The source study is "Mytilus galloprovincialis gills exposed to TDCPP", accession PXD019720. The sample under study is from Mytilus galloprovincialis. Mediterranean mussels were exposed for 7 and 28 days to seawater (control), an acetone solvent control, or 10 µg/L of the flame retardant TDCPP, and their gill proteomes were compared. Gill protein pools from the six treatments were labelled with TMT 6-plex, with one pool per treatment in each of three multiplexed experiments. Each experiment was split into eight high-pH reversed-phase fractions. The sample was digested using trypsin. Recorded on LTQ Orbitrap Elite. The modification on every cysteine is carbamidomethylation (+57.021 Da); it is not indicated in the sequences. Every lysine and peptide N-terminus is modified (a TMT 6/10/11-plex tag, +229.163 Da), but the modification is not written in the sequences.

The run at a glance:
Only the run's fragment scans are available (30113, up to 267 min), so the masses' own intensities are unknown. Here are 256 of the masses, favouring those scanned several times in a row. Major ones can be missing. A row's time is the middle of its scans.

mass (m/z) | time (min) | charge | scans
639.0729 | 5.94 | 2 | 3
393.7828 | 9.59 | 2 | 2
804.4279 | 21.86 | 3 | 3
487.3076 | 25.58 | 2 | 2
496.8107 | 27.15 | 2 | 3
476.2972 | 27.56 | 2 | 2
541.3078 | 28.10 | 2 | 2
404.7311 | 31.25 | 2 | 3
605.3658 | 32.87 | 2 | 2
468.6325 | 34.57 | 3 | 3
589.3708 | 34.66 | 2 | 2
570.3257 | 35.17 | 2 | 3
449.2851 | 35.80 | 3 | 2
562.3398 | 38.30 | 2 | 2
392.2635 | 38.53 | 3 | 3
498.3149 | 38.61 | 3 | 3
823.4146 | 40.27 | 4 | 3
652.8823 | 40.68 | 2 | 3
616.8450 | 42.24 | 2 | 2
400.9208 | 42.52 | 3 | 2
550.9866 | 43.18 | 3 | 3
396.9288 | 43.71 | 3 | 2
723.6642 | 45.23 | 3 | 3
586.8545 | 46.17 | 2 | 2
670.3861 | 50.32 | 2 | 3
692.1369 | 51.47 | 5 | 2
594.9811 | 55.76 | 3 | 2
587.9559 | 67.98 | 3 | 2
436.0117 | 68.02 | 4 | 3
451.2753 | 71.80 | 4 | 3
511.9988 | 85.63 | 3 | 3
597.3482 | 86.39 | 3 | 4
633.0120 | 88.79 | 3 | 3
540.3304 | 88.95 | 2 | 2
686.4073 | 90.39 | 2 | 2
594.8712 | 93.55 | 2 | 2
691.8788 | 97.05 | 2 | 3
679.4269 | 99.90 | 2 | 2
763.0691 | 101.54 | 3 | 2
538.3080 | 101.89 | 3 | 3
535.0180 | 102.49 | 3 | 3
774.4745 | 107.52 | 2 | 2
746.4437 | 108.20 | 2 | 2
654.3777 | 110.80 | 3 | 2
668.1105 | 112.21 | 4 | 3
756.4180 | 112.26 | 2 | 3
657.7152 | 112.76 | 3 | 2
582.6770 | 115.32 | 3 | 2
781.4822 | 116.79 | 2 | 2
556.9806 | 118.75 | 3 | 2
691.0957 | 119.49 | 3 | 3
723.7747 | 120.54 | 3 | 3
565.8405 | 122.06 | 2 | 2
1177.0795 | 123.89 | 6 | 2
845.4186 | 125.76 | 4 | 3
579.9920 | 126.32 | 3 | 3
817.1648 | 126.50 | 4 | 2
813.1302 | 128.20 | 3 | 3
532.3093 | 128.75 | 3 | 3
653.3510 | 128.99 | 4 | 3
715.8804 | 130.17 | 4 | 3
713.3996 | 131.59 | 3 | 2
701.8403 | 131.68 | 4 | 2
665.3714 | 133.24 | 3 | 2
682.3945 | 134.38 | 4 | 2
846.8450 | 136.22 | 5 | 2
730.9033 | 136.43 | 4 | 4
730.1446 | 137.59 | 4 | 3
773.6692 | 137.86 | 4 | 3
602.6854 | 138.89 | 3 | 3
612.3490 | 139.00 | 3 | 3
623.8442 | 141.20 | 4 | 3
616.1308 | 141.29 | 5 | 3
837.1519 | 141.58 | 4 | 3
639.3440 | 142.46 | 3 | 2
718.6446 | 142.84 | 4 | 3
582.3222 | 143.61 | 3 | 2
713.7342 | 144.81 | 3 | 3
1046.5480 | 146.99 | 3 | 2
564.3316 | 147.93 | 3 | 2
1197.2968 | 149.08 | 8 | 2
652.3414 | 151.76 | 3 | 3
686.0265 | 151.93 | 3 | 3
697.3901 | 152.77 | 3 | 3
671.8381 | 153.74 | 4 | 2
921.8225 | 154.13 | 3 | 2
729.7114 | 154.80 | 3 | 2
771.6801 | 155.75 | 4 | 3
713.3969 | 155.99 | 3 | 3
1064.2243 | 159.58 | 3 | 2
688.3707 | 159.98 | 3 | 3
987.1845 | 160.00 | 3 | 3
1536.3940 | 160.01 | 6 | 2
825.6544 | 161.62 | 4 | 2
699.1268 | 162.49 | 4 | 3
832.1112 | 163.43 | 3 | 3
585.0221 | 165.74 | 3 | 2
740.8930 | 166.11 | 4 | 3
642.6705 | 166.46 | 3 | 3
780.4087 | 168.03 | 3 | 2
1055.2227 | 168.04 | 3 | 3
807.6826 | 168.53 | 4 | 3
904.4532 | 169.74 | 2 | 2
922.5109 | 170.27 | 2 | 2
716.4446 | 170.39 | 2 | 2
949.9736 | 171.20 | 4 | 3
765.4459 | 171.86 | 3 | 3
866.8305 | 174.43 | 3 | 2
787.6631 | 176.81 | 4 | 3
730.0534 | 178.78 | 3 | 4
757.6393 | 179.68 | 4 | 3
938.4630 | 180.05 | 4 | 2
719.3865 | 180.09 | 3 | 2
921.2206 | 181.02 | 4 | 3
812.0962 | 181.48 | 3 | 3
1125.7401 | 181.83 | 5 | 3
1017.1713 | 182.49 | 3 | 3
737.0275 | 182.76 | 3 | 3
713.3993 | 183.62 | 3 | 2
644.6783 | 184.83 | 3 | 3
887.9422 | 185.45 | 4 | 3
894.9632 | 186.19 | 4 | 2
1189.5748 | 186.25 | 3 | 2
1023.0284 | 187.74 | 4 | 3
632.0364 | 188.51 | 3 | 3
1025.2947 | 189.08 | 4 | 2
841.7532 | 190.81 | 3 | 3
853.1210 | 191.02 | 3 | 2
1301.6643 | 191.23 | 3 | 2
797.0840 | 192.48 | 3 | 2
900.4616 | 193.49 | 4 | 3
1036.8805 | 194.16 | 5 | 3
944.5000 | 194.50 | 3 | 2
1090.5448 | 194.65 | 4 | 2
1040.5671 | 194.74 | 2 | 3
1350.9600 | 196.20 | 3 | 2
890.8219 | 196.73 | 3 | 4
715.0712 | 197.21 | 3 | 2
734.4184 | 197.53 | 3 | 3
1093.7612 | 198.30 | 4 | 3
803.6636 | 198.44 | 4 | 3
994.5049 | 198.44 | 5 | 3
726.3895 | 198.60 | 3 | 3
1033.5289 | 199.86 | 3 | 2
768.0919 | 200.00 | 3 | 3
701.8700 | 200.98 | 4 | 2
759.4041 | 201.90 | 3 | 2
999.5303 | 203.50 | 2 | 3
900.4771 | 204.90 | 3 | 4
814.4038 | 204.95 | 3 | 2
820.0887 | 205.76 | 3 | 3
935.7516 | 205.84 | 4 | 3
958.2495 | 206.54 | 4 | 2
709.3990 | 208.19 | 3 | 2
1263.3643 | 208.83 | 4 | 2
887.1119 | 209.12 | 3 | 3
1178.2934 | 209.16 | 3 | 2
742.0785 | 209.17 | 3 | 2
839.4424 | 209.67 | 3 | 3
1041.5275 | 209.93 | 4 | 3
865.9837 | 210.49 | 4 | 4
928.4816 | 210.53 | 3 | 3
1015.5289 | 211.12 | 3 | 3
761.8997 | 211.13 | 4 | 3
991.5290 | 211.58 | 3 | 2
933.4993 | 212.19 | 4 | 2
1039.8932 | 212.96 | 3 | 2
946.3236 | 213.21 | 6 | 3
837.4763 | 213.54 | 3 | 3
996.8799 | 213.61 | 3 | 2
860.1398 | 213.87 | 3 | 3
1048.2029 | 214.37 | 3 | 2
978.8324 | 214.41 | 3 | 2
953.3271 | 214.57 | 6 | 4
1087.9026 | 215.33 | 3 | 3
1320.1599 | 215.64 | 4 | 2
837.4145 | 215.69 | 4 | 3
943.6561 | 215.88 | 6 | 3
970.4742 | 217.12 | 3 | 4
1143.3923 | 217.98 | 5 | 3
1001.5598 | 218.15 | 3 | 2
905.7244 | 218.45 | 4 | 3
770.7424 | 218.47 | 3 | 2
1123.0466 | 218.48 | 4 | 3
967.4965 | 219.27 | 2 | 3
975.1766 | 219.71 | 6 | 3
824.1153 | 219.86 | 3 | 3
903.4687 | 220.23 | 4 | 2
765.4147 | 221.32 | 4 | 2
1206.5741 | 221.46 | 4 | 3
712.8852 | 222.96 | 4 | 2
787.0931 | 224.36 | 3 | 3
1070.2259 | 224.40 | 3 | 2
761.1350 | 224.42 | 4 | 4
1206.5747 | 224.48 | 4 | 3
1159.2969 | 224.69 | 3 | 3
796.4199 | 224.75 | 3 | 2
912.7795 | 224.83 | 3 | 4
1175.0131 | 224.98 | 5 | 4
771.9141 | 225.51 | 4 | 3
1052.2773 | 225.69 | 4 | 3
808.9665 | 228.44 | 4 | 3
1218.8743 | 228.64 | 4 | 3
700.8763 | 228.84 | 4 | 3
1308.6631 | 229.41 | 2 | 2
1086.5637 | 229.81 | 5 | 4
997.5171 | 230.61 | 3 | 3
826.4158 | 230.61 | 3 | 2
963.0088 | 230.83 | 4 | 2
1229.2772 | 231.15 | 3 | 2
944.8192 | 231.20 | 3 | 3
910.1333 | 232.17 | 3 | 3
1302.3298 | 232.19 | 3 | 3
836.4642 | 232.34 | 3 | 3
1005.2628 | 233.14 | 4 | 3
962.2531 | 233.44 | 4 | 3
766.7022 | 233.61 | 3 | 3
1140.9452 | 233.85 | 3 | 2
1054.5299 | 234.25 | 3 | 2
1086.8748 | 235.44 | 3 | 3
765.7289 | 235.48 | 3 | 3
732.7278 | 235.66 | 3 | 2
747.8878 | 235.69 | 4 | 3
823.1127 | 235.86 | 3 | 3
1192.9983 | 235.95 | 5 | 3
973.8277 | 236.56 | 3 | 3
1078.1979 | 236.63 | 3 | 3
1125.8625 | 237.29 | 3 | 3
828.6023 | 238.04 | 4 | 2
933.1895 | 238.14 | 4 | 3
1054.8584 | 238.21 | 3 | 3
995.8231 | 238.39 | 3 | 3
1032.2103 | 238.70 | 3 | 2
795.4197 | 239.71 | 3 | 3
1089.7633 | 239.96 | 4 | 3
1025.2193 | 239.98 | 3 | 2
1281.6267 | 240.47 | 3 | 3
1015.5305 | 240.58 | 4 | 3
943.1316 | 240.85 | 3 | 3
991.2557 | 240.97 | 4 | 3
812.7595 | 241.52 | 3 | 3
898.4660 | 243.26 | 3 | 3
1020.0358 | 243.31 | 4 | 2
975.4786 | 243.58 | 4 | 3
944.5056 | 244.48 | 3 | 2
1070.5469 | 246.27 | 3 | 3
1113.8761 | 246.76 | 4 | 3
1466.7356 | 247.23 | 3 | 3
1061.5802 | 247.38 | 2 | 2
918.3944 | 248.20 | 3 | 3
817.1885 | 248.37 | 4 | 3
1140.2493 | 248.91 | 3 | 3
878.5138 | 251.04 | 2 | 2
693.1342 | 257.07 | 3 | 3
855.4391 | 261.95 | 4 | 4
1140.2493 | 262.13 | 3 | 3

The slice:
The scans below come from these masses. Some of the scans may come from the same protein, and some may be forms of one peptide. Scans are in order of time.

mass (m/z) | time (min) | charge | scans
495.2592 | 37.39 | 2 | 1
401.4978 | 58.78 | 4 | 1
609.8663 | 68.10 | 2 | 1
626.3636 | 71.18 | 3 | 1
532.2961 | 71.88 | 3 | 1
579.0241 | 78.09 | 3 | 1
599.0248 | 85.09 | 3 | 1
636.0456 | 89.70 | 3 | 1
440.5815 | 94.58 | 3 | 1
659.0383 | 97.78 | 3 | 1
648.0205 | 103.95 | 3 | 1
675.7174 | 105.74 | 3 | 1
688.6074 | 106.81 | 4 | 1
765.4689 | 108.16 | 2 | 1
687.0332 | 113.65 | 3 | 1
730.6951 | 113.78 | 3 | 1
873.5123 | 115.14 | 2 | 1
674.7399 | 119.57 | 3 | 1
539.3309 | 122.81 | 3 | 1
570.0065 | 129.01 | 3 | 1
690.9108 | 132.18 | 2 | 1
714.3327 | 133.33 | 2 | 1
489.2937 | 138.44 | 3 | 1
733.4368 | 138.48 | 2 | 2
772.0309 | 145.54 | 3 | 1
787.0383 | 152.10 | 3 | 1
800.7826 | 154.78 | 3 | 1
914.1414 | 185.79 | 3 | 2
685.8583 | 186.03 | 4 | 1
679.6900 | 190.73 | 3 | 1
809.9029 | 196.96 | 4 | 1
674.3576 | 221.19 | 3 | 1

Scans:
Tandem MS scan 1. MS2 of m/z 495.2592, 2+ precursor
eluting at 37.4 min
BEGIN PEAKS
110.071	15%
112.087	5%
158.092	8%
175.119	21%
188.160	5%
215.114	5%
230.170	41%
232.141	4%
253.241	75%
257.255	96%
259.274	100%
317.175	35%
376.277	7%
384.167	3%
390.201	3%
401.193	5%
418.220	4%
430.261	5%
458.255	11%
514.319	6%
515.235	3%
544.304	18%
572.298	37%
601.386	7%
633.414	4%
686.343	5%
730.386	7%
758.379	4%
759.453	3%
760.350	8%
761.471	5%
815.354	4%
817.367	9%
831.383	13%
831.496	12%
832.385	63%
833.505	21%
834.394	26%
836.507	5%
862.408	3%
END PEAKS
Assignment: GGNNWGR (95%)
From: Chitin-binding type-4 domain-containing protein (MGAL_10B079766, A0A8B6HPZ3)
Assignments:
y1 175.119
y2 232.141
y3 418.220
b3 458.255
b4 572.298
b5 758.379
y1-NH3 158.092
y2-NH3 215.114
y3-NH3 401.193
y4-NH3 515.235
a3 430.261
a4 544.304
a5 730.386
imm. R-NH3 112.087
tag ion 230.170

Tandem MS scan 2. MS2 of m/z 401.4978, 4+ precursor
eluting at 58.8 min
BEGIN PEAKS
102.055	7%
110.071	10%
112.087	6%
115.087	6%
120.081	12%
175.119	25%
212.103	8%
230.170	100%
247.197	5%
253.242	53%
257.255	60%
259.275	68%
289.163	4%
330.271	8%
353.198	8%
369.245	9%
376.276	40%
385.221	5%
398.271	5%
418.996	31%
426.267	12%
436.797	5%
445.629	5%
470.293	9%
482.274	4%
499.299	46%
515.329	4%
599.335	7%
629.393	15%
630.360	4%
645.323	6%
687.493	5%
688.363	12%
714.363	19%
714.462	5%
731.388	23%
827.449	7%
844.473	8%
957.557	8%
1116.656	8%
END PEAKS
Assignment: RTEDLLNRK (99%)
From: Fused (MGAL_10B022898, A0A8B6E5F5)
Assignments:
y1 376.276
y5++ 436.797
y7 1116.656
b4 731.388
b5 844.473
b6 957.557
y3-NH3 629.393
b2-NH3 470.293
b3-NH3 599.335
b4-NH3 714.363
b5-NH3 827.449
imm. E 102.055
imm. R-NH3 112.087
tag ion 230.170

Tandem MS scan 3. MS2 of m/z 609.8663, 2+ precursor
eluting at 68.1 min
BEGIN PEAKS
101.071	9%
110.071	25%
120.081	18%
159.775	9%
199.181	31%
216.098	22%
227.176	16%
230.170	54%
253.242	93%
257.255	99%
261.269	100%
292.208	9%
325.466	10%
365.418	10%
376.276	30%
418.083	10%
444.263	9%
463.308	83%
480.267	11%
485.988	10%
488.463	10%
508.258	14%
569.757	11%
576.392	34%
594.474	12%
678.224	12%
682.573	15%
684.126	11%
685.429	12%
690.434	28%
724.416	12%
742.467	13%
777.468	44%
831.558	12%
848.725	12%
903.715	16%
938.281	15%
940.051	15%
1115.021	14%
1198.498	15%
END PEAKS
Assignment: none found

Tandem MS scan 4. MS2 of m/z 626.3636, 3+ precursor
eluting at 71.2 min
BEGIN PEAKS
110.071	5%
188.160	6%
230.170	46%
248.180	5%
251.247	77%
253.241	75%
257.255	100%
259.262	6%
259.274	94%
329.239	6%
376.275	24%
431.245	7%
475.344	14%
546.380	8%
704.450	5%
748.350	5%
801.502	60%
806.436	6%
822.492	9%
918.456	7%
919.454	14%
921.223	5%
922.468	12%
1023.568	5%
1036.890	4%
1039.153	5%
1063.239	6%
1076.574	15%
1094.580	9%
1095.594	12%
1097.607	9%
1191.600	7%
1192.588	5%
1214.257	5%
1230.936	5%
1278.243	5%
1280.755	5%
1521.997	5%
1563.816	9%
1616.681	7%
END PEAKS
Assignment: VKCDDPGTAVK (99%)
From: Thioredoxin domain-containing protein (MGAL_10B017971, A0A8B6D231)
Assignments:
y1 376.275
y2 475.344
y3 546.380
y5 704.450
y6 801.502
b1 329.239
b5 1076.574
tag ion 230.170

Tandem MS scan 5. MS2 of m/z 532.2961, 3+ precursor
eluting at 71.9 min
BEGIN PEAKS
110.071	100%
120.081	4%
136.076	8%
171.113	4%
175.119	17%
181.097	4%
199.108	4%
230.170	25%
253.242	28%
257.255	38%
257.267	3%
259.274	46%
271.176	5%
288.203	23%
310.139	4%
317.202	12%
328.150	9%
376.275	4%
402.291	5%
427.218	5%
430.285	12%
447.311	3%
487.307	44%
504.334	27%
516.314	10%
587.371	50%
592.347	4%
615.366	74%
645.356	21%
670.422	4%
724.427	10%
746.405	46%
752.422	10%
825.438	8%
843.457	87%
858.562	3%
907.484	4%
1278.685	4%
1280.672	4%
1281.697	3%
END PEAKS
Assignment: SLGQHPTEVELR (99%)
From: EF-hand domain-containing protein (MGAL_10B058419, A0A8B6FTZ1)
Assignments:
y1 175.119
y2 288.203
y4 516.314
y5 645.356
y6 746.405
y7 843.457
y11 1278.685
b1 317.202
b2 430.285
b3 487.307
b4 615.366
b5 752.422
y2-NH3 271.176
y7-H2O 825.438
a2 402.291
a4 587.371
a5 724.427
internal LG 171.113
internal PT-H2O 181.097
internal PT 199.108
internal PTE-H2O 310.139
internal PTE 328.150
internal PTEV 427.218
imm. H 110.071
tag ion 230.170

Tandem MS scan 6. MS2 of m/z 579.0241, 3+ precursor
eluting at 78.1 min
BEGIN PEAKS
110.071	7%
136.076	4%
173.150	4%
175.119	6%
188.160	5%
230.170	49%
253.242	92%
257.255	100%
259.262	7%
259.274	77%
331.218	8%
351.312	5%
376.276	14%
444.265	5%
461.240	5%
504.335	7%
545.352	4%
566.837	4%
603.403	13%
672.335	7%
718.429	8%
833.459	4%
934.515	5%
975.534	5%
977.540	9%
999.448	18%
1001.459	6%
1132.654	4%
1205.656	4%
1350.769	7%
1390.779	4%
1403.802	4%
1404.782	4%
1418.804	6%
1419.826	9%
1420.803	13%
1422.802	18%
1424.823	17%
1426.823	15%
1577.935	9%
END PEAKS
Assignment: TLTKDDVQK (90%)
From: Cilia- and flagella-associated protein 206 (MGAL_10B006720, A0A8B6GA24)
Assignments:
y1 376.276
y2 504.335
y3 603.403
y4 718.429
y5 833.459
b1 331.218
b3 545.352
b6 1132.654
b6++ 566.837
tag ion 230.170

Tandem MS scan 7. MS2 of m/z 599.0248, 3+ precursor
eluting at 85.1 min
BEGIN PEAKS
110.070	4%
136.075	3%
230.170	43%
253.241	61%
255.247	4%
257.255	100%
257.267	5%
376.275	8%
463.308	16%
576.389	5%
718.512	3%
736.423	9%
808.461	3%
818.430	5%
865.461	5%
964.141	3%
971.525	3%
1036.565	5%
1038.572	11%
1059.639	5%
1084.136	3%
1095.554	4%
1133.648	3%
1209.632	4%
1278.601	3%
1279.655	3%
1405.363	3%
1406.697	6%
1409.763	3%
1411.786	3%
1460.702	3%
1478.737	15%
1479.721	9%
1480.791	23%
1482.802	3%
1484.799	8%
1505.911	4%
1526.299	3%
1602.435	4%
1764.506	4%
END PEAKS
Assignment: KITEECLSK (90%)
From: Chitin-binding type-4 domain-containing protein (MGAL_10B079766, A0A8B6HPZ3)
Assignments:
y1 376.275
y2 463.308
y3 576.389
y4 736.423
y5 865.461
y7 1095.554
b5 1059.639
tag ion 230.170

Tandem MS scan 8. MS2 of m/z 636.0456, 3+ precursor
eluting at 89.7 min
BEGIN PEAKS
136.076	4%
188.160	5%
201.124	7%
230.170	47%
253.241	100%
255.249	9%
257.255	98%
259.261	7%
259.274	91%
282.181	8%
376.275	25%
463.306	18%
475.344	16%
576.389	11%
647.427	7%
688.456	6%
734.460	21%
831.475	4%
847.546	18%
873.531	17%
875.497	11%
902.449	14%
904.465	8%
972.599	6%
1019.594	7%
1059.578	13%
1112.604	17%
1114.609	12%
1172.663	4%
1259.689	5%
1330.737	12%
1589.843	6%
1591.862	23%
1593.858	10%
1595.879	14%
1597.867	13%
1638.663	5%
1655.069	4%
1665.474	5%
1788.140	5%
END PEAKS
Assignment: GKNEGDLSALSK (99%)
From: Protein CWC15 (MGAL_10B017151, A0A8B6DKK5)
Assignments:
y1 376.275
y2 463.306
y3 576.389
y4 647.427
y5 734.460
y6 847.546
y8 1019.594
b6 1059.578
b7 1172.663
b8 1259.689
b9 1330.737
tag ion 230.170

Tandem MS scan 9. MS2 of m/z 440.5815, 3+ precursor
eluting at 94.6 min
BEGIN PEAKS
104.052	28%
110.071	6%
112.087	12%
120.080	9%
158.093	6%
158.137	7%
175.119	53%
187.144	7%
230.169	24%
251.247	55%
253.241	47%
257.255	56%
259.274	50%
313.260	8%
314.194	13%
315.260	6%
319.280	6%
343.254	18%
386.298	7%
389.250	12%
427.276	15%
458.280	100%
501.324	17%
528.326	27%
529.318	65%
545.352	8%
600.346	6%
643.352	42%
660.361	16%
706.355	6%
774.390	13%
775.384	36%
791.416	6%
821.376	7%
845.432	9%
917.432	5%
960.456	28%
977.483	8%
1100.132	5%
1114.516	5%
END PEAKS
Assignment: LDAMDTLRR (99%)
From: Mitochondria-eating protein (MGAL_10B062351, A0A8B6E8G2)
Assignments:
y1 175.119
y4 545.352
y6 791.416
y8 977.483
b1 343.254
b2 458.280
b3 529.318
b4 660.361
b5 775.384
y1-NH3 158.093
y2-NH3 314.194
y3-NH3 427.276
y4-NH3 528.326
y5-NH3 643.352
y6-NH3 774.390
y7-NH3 845.432
y8-NH3 960.456
a1 315.260
a3 501.324
imm. M 104.052
imm. R-NH3 112.087
tag ion 230.169

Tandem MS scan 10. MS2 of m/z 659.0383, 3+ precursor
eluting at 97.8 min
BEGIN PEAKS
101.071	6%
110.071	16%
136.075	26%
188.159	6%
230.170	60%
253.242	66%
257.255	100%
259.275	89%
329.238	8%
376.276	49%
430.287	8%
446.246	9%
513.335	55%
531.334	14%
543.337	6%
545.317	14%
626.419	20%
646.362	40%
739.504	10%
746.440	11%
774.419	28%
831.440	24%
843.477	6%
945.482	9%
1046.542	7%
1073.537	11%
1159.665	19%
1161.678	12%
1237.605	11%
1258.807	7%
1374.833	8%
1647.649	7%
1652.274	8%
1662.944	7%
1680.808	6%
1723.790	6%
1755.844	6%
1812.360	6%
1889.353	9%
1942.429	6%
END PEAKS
Assignment: VTTDQGNQYLIHK (99%)
From: Uncharacterized protein (MGAL_10B037672, A0A8B6HSG2)
Assignments:
y1 376.276
y2 513.335
y3 626.419
y4 739.504
b1 329.238
b2 430.287
b3 531.334
b4 646.362
b5 774.419
b6 831.440
b7 945.482
b8 1073.537
imm. Q 101.071
imm. H 110.071
imm. Y 136.075
tag ion 230.170

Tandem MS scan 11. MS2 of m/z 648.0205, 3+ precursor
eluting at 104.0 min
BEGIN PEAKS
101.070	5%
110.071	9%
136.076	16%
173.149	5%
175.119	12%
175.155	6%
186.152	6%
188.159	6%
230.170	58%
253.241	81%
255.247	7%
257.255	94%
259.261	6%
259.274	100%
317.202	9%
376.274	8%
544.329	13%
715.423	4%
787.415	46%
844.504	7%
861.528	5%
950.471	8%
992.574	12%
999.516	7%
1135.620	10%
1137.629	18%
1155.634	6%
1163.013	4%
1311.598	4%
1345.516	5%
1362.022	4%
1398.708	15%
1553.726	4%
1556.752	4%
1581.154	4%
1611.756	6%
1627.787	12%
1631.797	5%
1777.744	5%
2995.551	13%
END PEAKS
Assignment: SQVQDYMTEVKR (99%)
From: Fused (MGAL_10B022898, A0A8B6E5F5)
Assignments:
y1 175.119
y5 861.528
y6 992.574
y7 1155.634
y9 1398.708
b1 317.202
b3 544.329
b5 787.415
b6 950.471
b9 1311.598
y5-NH3 844.504
y7-H2O 1137.629
imm. Q 101.070
imm. Y 136.076
tag ion 230.170

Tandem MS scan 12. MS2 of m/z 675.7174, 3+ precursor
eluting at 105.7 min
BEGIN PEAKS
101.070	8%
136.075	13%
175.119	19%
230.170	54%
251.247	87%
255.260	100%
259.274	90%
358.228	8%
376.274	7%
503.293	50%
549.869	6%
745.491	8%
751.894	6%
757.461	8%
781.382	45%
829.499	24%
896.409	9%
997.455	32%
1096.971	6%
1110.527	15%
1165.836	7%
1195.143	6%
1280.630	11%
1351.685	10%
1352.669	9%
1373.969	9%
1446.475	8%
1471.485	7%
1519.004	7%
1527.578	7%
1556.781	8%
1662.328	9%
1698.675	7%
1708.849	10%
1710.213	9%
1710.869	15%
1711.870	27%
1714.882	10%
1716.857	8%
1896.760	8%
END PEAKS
Assignment: SKAGLLTDYDTQVR (99%)
From: Mitochondria-eating protein (MGAL_10B062351, A0A8B6E8G2)
Assignments:
y1 175.119
y4 503.293
y6 781.382
y7 896.409
y8 997.455
y12 1351.685
b3 745.491
imm. Q 101.070
imm. Y 136.075
tag ion 230.170

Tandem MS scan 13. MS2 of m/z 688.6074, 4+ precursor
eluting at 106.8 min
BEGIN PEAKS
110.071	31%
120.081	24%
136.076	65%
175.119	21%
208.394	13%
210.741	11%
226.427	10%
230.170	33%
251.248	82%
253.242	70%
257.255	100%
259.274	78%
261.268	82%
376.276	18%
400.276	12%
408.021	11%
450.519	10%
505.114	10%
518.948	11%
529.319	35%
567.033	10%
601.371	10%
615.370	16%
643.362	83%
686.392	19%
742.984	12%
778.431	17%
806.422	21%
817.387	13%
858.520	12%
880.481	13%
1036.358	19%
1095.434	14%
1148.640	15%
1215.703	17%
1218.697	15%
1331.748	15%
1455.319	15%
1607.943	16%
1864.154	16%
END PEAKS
Assignment: GLENYTFTDEHGKDQGINVR (90%)
From: ENTH domain-containing protein (MGAL_10B092341A, A0A8B6GQZ1)
Assignments:
y1 175.119
y6 686.392
y9 1215.703
b2 400.276
b3 529.319
b4 643.362
b5 806.422
a4 615.370
a5 778.431
imm. H 110.071
imm. F 120.081
imm. Y 136.076
tag ion 230.170

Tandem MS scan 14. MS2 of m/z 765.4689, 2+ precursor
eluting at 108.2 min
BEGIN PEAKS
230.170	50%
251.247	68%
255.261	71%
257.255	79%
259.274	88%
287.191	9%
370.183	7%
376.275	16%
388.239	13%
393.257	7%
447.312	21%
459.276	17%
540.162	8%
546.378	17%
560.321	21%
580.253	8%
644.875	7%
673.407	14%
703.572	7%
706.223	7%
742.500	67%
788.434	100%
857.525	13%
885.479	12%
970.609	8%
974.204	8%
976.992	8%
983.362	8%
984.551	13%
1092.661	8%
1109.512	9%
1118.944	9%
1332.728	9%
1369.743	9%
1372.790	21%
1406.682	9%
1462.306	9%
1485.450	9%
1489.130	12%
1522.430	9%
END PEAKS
Assignment: GTATLDPVVAK (99%)
From: Metastasis-associated protein MTA (MGAL_10B092860, A0A8B6DSR0)
Assignments:
y1 376.275
y2 447.312
y3 546.378
y5 742.500
y6 857.525
y7 970.609
b1 287.191
b2 388.239
b3 459.276
b4 560.321
b5 673.407
b6 788.434
b7 885.479
b8 984.551
tag ion 230.170

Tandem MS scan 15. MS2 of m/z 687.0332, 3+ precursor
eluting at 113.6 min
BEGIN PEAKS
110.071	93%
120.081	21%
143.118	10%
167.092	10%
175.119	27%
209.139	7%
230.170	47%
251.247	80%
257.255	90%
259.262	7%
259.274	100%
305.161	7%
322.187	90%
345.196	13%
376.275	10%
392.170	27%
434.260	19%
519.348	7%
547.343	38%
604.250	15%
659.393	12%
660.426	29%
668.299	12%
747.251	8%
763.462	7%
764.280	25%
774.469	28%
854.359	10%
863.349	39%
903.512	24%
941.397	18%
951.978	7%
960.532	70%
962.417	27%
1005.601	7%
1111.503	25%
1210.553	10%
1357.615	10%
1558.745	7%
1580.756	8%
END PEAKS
Assignment: DKFVGLSGESSGDFR (99%)
From: ENTH domain-containing protein (MGAL_10B092341A, A0A8B6GQZ1)
Assignments:
y1 175.119
y2 322.187
y6 668.299
y8 854.359
y9 941.397
y11 1111.503
y12 1210.553
y13 1357.615
b1 345.196
b5 1005.601
y2-NH3 305.161
imm. F 120.081
tag ion 230.170
Apparently also in the isolation window: GFLLNEGHVVCPDCGR, charge 3, m/z 687.01; its peaks: y3 392.170, b2 434.260, b3 547.343, y5 604.250, b4 660.426, y6 764.280, b5 774.469, y7 863.349, b6 903.512, b7 960.532, y8 962.417

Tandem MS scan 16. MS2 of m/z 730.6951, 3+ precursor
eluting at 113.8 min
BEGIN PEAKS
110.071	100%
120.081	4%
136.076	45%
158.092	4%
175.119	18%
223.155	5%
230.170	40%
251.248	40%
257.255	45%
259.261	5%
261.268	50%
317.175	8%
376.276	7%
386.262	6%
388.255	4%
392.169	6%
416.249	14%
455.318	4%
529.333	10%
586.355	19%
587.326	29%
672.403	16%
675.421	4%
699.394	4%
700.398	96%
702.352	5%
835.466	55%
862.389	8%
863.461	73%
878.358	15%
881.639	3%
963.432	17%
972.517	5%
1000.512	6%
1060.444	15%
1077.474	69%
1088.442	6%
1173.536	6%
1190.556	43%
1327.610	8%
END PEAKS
Assignment: WLGNYHINTCDQNVAR (99%)
From: Mitochondria-eating protein (MGAL_10B062351, A0A8B6E8G2)
Assignments:
y1 175.119
y5 587.326
y6 702.352
y7 862.389
y8 963.432
y9 1077.474
y10 1190.556
y11 1327.610
b1 416.249
b2 529.333
b3 586.355
b4 700.398
b5 863.461
b6 1000.512
y1-NH3 158.092
y9-NH3 1060.444
y10-NH3 1173.536
a1 388.255
a4 672.403
a5 835.466
imm. H 110.071
imm. Y 136.076
tag ion 230.170

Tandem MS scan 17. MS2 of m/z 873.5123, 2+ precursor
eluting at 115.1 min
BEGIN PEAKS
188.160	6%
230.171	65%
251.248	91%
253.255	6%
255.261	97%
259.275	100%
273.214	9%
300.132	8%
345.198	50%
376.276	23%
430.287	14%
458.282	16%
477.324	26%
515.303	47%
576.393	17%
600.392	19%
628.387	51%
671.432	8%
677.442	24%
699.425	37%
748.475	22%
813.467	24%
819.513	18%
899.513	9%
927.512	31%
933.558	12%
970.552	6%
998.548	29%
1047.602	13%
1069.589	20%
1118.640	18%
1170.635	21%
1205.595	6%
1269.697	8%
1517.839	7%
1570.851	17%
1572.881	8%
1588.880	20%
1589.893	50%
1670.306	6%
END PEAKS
Assignment: DLGLANNAATVTK (99%)
From: 3-hydroxyisobutyrate dehydrogenase (MGAL_10B085375, A0A8B6EHW7)
Assignments:
y1 376.276
y2 477.324
y3 576.393
y4 677.442
y5 748.475
y6 819.513
y7 933.558
y8 1047.602
y9 1118.640
b1 345.198
b2 458.282
b3 515.303
b4 628.387
b5 699.425
b6 813.467
b7 927.512
b8 998.548
b9 1069.589
b10 1170.635
b11 1269.697
a2 430.287
a4 600.392
a5 671.432
a7 899.513
a8 970.552
internal ANN 300.132
tag ion 230.171

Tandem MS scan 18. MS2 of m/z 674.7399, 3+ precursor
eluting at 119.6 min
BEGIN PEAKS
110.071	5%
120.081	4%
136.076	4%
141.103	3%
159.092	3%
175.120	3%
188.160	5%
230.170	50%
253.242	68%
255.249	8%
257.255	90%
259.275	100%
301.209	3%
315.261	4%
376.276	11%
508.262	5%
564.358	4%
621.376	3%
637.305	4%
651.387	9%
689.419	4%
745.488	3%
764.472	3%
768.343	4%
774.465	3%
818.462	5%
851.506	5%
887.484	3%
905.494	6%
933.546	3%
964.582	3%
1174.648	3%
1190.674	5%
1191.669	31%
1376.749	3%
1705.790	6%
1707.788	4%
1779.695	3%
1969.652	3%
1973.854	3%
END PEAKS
Assignment: NLKDELSLSSTK (90%)
From: Mitochondria-eating protein (MGAL_10B062351, A0A8B6E8G2)
Assignments:
y1 376.276
y3 564.358
y4 651.387
y5 764.472
y6 851.506
y7 964.582
y10-H2O++ 774.465
tag ion 230.170

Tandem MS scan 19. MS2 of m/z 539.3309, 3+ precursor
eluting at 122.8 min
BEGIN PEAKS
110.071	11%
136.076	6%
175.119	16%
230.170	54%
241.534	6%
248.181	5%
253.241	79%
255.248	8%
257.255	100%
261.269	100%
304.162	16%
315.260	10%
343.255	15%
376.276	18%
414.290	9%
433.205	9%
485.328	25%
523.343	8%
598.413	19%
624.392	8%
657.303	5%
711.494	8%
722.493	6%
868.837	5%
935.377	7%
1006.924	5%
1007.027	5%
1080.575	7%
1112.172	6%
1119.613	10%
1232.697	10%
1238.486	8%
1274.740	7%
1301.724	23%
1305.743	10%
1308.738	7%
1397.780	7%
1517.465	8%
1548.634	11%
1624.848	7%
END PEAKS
Assignment: LAALLKDEER (99%)
From: Mitofusin (MGAL_10B085406, A0A8B6BT53)
Assignments:
y1 175.119
y2 304.162
y3 433.205
b1 343.255
b2 414.290
b3 485.328
b4 598.413
b5 711.494
a1 315.260
tag ion 230.170

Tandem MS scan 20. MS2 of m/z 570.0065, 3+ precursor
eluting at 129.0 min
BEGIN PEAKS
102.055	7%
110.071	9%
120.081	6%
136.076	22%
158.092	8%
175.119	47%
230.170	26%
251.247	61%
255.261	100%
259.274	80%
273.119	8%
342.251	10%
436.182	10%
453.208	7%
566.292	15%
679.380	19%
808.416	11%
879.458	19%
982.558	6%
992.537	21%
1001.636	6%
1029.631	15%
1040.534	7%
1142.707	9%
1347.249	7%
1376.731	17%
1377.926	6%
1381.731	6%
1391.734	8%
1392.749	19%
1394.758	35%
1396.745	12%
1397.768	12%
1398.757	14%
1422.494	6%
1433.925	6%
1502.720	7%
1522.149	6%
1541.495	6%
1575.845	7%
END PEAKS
Assignment: KEIAEILYDR (99%)
From: Shell nacre collagen-like protein 1 (A0A0K0PUP6)
Assignments:
y1 175.119
y3 453.208
y4 566.292
y5 679.380
y6 808.416
y7 879.458
y8 992.537
b5 1029.631
b6 1142.707
y1-NH3 158.092
y2-NH3 273.119
y3-NH3 436.182
a5 1001.636
imm. E 102.055
imm. Y 136.076
tag ion 230.170

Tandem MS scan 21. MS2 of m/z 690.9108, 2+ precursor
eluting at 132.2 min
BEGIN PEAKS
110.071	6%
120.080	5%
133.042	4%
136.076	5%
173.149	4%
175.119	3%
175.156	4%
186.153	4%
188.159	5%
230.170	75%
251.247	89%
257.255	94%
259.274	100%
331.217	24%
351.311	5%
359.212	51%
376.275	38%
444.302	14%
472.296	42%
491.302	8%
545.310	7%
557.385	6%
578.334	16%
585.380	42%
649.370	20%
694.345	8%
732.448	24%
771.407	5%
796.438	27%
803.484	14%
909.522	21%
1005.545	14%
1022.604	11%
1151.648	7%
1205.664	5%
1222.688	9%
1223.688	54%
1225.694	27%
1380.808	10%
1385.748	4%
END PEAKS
Assignment: ELLFASDK (99%)
From: fructose-bisphosphate aldolase (G5D8W3)
Assignments:
y1 376.275
y2 491.302
y3 578.334
y4 649.370
y5 796.438
y6 909.522
y7 1022.604
b1 359.212
b2 472.296
b3 585.380
b4 732.448
b5 803.484
b7 1005.545
a1 331.217
a2 444.302
a3 557.385
p 1380.808
imm. F 120.080
tag ion 230.170

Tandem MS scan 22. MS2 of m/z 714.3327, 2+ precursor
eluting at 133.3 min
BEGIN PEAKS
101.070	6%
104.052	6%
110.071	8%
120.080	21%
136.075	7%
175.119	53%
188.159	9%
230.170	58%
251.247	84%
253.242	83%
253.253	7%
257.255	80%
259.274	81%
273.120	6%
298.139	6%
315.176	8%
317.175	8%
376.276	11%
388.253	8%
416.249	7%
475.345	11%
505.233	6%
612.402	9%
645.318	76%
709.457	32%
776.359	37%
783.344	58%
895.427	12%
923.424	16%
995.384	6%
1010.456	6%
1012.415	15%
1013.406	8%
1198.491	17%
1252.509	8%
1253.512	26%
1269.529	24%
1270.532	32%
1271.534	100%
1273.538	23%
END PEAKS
Assignment: WNDMFSQDR (99%)
From: Mitochondria-eating protein (MGAL_10B062351, A0A8B6E8G2)
Assignments:
y1 175.119
y4 505.233
y6 783.344
y8 1012.415
b1 416.249
b3 645.318
b4 776.359
b5 923.424
b6 1010.456
y2-NH3 273.120
y8-NH3 995.384
a1 388.253
a5 895.427
imm. Q 101.070
imm. M 104.052
imm. F 120.080
tag ion 230.170

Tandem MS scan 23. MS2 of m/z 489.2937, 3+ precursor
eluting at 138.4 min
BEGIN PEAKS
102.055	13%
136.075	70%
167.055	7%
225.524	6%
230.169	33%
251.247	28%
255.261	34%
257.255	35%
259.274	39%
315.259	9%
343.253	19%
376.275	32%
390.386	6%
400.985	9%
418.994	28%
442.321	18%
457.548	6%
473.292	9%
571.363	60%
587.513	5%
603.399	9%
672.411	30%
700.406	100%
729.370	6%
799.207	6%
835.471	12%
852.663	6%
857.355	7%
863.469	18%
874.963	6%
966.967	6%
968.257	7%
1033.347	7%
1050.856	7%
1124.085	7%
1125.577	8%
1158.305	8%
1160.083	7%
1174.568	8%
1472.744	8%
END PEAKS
Assignment: LVEEYLNK (99%)
From: S-(hydroxymethyl)glutathione dehydrogenase (MGAL_10B056466, A0A8B6GYI0)
Assignments:
y1 376.275
y3 603.399
b1 343.253
b2 442.321
b3 571.363
b4 700.406
b5 863.469
y2-NH3 473.292
a1 315.259
a4 672.411
a5 835.471
imm. E 102.055
imm. Y 136.075
tag ion 230.169

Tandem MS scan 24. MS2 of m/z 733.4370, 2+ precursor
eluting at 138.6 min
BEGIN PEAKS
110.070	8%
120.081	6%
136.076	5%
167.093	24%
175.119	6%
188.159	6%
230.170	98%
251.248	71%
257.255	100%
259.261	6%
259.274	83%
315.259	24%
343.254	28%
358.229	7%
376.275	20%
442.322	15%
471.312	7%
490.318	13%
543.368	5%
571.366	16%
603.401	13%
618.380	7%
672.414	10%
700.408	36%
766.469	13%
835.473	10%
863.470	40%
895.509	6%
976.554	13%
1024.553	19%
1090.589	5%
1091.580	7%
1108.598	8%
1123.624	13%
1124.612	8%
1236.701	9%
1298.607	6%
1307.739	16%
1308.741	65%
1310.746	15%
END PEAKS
Same neutral mass as scan 23, in a different charge state and at about the same time. Shared peaks include that scan's b1, b2, b3, b4, b5, y1 and y3.
Assignment: LVEEYLNK (99%)
From: S-(hydroxymethyl)glutathione dehydrogenase (MGAL_10B056466, A0A8B6GYI0)
Assignments:
y1 376.275
y2 490.318
y3 603.401
y4 766.469
y5 895.509
y6 1024.553
y7 1123.624
b1 343.254
b2 442.322
b3 571.366
b4 700.408
b5 863.470
b6 976.554
b7 1090.589
a1 315.259
a3 543.368
a4 672.414
a5 835.473
imm. Y 136.076
tag ion 230.170

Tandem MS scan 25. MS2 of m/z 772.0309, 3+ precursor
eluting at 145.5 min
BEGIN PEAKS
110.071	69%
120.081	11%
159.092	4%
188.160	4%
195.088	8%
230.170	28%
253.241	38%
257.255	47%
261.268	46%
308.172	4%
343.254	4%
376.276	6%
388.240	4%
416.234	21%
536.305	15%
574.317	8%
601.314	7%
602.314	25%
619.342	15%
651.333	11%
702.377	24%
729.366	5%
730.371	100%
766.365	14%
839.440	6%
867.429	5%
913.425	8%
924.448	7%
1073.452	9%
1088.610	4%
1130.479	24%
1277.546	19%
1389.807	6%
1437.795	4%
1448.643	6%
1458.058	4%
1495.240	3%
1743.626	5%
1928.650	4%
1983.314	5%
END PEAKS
Assignment: GEWQHGLFGCFDDCK (99%)
From: Uncharacterized protein (MGAL_10B007733, A0A8B6DSI8)
Assignments:
y1 376.276
y2 536.305
y3 651.333
y4 766.365
y5 913.425
y6 1073.452
y7 1130.479
y8 1277.546
b2 416.234
b3 602.314
b4 730.371
b5 867.429
b6 924.448
a2 388.240
a3 574.317
a4 702.377
a5 839.440
internal HG 195.088
internal HGL 308.172
imm. H 110.071
imm. F 120.081
imm. W 159.092
tag ion 230.170

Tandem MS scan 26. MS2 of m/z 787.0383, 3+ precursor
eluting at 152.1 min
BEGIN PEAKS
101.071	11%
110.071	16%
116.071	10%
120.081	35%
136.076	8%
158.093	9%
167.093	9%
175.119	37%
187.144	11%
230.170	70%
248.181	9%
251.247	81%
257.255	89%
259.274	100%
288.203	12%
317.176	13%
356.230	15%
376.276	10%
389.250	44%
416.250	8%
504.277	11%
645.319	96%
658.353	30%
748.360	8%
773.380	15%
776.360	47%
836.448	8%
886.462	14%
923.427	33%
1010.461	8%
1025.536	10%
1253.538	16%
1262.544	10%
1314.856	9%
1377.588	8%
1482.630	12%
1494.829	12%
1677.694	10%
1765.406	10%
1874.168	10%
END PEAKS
Relative to scan 22, the neutral mass is about 931.44 Da heavier. The peaks in common include that scan's b1, b3, b4, b5, b6 and y1.
Assignment: WNDMFSQDRLDAM(+15.99)DTLR (99%)
From: Mitochondria-eating protein (MGAL_10B062351, A0A8B6E8G2)
Assignments:
y1 175.119
y2 288.203
y3 389.250
y4 504.277
b1 416.250
b3 645.319
b4 776.360
b5 923.427
b6 1010.461
b8 1253.538
y1-NH3 158.093
y6-CH4SO 658.353
y7-CH4SO 773.380
y8-CH4SO 886.462
a4 748.360
imm. Q 101.071
imm. F 120.081
tag ion 230.170

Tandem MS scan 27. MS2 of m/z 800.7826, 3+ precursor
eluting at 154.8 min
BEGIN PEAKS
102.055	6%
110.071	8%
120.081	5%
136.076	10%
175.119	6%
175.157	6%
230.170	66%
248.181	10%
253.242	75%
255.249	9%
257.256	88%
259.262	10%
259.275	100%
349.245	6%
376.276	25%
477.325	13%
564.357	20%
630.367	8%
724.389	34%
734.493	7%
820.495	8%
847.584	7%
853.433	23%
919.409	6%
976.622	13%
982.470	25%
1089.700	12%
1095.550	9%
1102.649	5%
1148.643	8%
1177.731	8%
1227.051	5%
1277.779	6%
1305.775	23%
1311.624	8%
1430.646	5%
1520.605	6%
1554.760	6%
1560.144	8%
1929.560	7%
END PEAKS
Assignment: FKIELSELEECSTK (99%)
From: Uncharacterized protein (MGAL_10B078629, A0A8B6C8J7)
Assignments:
y1 376.276
y2 477.325
y3 564.357
y4 724.389
y5 853.433
y6 982.470
y7 1095.550
y9 1311.624
b2 734.493
b3 847.584
b4 976.622
b5 1089.700
b7 1305.775
a1 349.245
a7 1277.779
imm. E 102.055
imm. F 120.081
tag ion 230.170

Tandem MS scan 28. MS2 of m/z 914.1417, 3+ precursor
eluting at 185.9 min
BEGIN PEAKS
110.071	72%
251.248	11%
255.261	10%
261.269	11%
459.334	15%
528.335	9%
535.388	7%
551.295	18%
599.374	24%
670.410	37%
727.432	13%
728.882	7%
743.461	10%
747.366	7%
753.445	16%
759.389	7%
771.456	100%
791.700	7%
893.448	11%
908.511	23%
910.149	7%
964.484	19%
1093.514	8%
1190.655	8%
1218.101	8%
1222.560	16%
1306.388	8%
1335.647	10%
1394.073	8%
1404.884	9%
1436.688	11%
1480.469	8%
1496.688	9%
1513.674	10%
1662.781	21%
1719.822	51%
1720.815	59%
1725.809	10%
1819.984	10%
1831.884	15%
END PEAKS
Assignment: ANLAATHIGPETLEEAVQDYVNR (99%)
From: Mitochondria-eating protein (MGAL_10B062351, A0A8B6E8G2)
Assignments:
y4 551.295
y7 893.448
y8 964.484
y9 1093.514
y10 1222.560
y11 1335.647
y12 1436.688
y14 1662.781
y15 1719.822
b3 528.335
b4 599.374
b5 670.410
b6 771.456
b7 908.511
b6-H2O 753.445
b21-NH3++ 1218.101
a6 743.461
imm. H 110.071
y15 M+1 1720.815

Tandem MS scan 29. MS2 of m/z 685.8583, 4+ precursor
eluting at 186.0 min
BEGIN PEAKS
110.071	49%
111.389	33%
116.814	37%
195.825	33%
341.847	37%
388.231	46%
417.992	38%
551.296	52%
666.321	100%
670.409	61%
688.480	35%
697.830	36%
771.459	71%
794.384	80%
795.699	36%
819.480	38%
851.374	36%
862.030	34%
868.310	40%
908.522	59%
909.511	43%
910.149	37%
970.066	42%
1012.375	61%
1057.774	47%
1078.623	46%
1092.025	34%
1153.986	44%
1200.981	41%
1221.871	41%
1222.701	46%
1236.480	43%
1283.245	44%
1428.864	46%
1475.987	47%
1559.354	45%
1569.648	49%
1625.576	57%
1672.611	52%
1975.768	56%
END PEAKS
Same neutral mass as scan 28, in a different charge state and at about the same time. Shared peaks include scan 28's b5, b6, b7 and y4.
Assignment: ANLAATHIGPETLEEAVQDYVNR (90%)
From: Mitochondria-eating protein (MGAL_10B062351, A0A8B6E8G2)
Assignments:
y3 388.231
y4 551.296
y5 666.321
y6 794.384
b5 670.409
b6 771.459
b7 908.522
b9 1078.623
imm. H 110.071

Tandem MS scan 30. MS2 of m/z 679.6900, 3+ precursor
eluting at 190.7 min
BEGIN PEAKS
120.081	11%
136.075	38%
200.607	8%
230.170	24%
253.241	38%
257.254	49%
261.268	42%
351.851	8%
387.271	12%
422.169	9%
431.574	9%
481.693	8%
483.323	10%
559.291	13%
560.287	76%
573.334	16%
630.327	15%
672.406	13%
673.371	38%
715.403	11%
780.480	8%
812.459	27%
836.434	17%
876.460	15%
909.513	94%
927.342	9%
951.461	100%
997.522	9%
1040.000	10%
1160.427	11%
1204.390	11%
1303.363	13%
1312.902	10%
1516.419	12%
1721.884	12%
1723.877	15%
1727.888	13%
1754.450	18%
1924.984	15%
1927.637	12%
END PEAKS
Assignment: NTDLYDLPGM(+15.99)VADVLR (99%)
From: Mitochondria-eating protein (MGAL_10B062351, A0A8B6E8G2)
Assignments:
y3 387.271
y5 573.334
y6 672.406
y8 876.460
b3 560.287
b4 673.371
b5 836.434
b6 951.461
y8-CH4SO 812.459
y9-CH4SO 909.513
imm. Y 136.075
tag ion 230.170

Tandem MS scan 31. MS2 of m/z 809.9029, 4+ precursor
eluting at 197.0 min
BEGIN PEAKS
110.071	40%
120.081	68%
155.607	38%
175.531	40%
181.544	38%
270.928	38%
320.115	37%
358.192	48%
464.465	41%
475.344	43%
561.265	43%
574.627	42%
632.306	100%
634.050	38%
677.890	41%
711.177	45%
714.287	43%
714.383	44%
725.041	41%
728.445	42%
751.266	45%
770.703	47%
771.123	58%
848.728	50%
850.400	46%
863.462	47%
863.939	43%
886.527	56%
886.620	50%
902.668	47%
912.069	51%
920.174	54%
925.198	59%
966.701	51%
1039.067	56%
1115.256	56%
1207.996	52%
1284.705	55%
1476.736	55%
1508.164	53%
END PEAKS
Assignment: none found

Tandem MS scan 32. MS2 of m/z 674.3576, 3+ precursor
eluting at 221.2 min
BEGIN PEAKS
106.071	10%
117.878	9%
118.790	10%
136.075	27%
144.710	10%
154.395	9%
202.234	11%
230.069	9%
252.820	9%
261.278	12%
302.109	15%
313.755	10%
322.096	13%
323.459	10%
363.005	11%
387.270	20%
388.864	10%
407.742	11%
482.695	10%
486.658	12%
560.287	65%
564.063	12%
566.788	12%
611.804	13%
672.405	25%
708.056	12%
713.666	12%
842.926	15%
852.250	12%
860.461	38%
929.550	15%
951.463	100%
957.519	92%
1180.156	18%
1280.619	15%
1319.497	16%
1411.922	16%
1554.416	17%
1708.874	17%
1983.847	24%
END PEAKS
Relative to scan 30, this peptide measures about 16.00 Da lighter. The peaks in common include that scan's b3, b6, y3 and y6. Shifted by that mass: scan 30's y8 to 860.461.
Assignment: NTDLYDLPGMVADVLR (90%)
From: Mitochondria-eating protein (MGAL_10B062351, A0A8B6E8G2)
Assignments:
y3 387.270
y6 672.405
y8 860.461
y9 957.519
b3 560.287
b6 951.463
imm. Y 136.075

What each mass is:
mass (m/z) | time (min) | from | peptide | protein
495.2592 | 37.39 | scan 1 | GGNNWGR | Chitin-binding type-4 domain-containing protein (A0A8B6HPZ3)
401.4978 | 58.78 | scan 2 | RTEDLLNRK | Fused (A0A8B6E5F5)
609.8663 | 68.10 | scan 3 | not assigned | -
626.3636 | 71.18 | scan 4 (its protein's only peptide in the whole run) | VKCDDPGTAVK | Thioredoxin domain-containing protein (A0A8B6D231) (rests on one peptide)
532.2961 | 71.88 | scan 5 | SLGQHPTEVELR | EF-hand domain-containing protein (A0A8B6FTZ1)
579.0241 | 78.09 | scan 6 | TLTKDDVQK | Cilia- and flagella-associated protein 206 (A0A8B6GA24)
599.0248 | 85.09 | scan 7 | KITEECLSK | Chitin-binding type-4 domain-containing protein (A0A8B6HPZ3)
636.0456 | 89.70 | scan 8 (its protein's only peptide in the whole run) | GKNEGDLSALSK | Protein CWC15 (A0A8B6DKK5) (rests on one peptide)
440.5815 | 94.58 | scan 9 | LDAMDTLRR | Mitochondria-eating protein (A0A8B6E8G2)
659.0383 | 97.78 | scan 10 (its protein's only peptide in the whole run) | VTTDQGNQYLIHK | Uncharacterized protein (A0A8B6HSG2) (rests on one peptide)
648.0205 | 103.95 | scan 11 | SQVQDYMTEVKR | Fused (A0A8B6E5F5)
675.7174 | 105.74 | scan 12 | SKAGLLTDYDTQVR | Mitochondria-eating protein (A0A8B6E8G2)
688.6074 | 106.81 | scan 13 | GLENYTFTDEHGKDQGINVR | ENTH domain-containing protein (A0A8B6GQZ1)
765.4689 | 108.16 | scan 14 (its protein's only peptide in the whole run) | GTATLDPVVAK | Metastasis-associated protein MTA (A0A8B6DSR0) (rests on one peptide)
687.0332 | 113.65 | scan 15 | DKFVGLSGESSGDFR | ENTH domain-containing protein (A0A8B6GQZ1)
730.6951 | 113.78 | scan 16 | WLGNYHINTCDQNVAR | Mitochondria-eating protein (A0A8B6E8G2)
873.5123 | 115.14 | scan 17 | DLGLANNAATVTK | 3-hydroxyisobutyrate dehydrogenase (A0A8B6EHW7)
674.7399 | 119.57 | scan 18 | NLKDELSLSSTK | Mitochondria-eating protein (A0A8B6E8G2)
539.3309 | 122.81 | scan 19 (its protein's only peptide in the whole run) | LAALLKDEER | Mitofusin (A0A8B6BT53) (rests on one peptide)
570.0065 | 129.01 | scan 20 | KEIAEILYDR | Shell nacre collagen-like protein 1 (A0A0K0PUP6)
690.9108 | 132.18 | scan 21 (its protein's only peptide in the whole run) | ELLFASDK | fructose-bisphosphate aldolase (G5D8W3) (rests on one peptide)
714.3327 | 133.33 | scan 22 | WNDMFSQDR | Mitochondria-eating protein (A0A8B6E8G2)
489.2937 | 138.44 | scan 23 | LVEEYLNK | S-(hydroxymethyl)glutathione dehydrogenase (A0A8B6GYI0)
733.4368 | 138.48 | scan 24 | LVEEYLNK | S-(hydroxymethyl)glutathione dehydrogenase (A0A8B6GYI0)
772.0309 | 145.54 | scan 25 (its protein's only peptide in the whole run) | GEWQHGLFGCFDDCK | Uncharacterized protein (A0A8B6DSI8) (rests on one peptide)
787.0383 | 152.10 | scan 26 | WNDMFSQDRLDAM(+15.99)DTLR | Mitochondria-eating protein (A0A8B6E8G2)
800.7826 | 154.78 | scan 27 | FKIELSELEECSTK | Uncharacterized protein (A0A8B6C8J7)
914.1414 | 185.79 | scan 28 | ANLAATHIGPETLEEAVQDYVNR | Mitochondria-eating protein (A0A8B6E8G2)
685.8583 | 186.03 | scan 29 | ANLAATHIGPETLEEAVQDYVNR | Mitochondria-eating protein (A0A8B6E8G2)
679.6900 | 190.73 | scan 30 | NTDLYDLPGM(+15.99)VADVLR | Mitochondria-eating protein (A0A8B6E8G2)
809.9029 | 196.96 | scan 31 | not assigned | -
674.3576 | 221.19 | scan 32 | NTDLYDLPGMVADVLR | Mitochondria-eating protein (A0A8B6E8G2)

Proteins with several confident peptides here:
- Scans 1 and 7: 2 peptides of Chitin-binding type-4 domain-containing protein (MGAL_10B079766, A0A8B6HPZ3). These scans cover residues 116-124 and 173-179 of its 282 residues.
- Scans 2 and 11: 2 peptides of Fused (MGAL_10B022898, A0A8B6E5F5). These scans cover residues 916-935 of its 1267 residues.
- Scans 9, 12, 16, 18, 22, 26, 28, 29, 30 and 32: 8 peptides of Mitochondria-eating protein (MGAL_10B062351, A0A8B6E8G2). These scans cover residues 24-39, 188-201, 270-281, 324-341 and 377-415 of its 809 residues.
- Scans 13 and 15: 2 peptides of ENTH domain-containing protein (MGAL_10B092341A, A0A8B6GQZ1). These scans cover residues 112-131 and 159-173 of its 332 residues.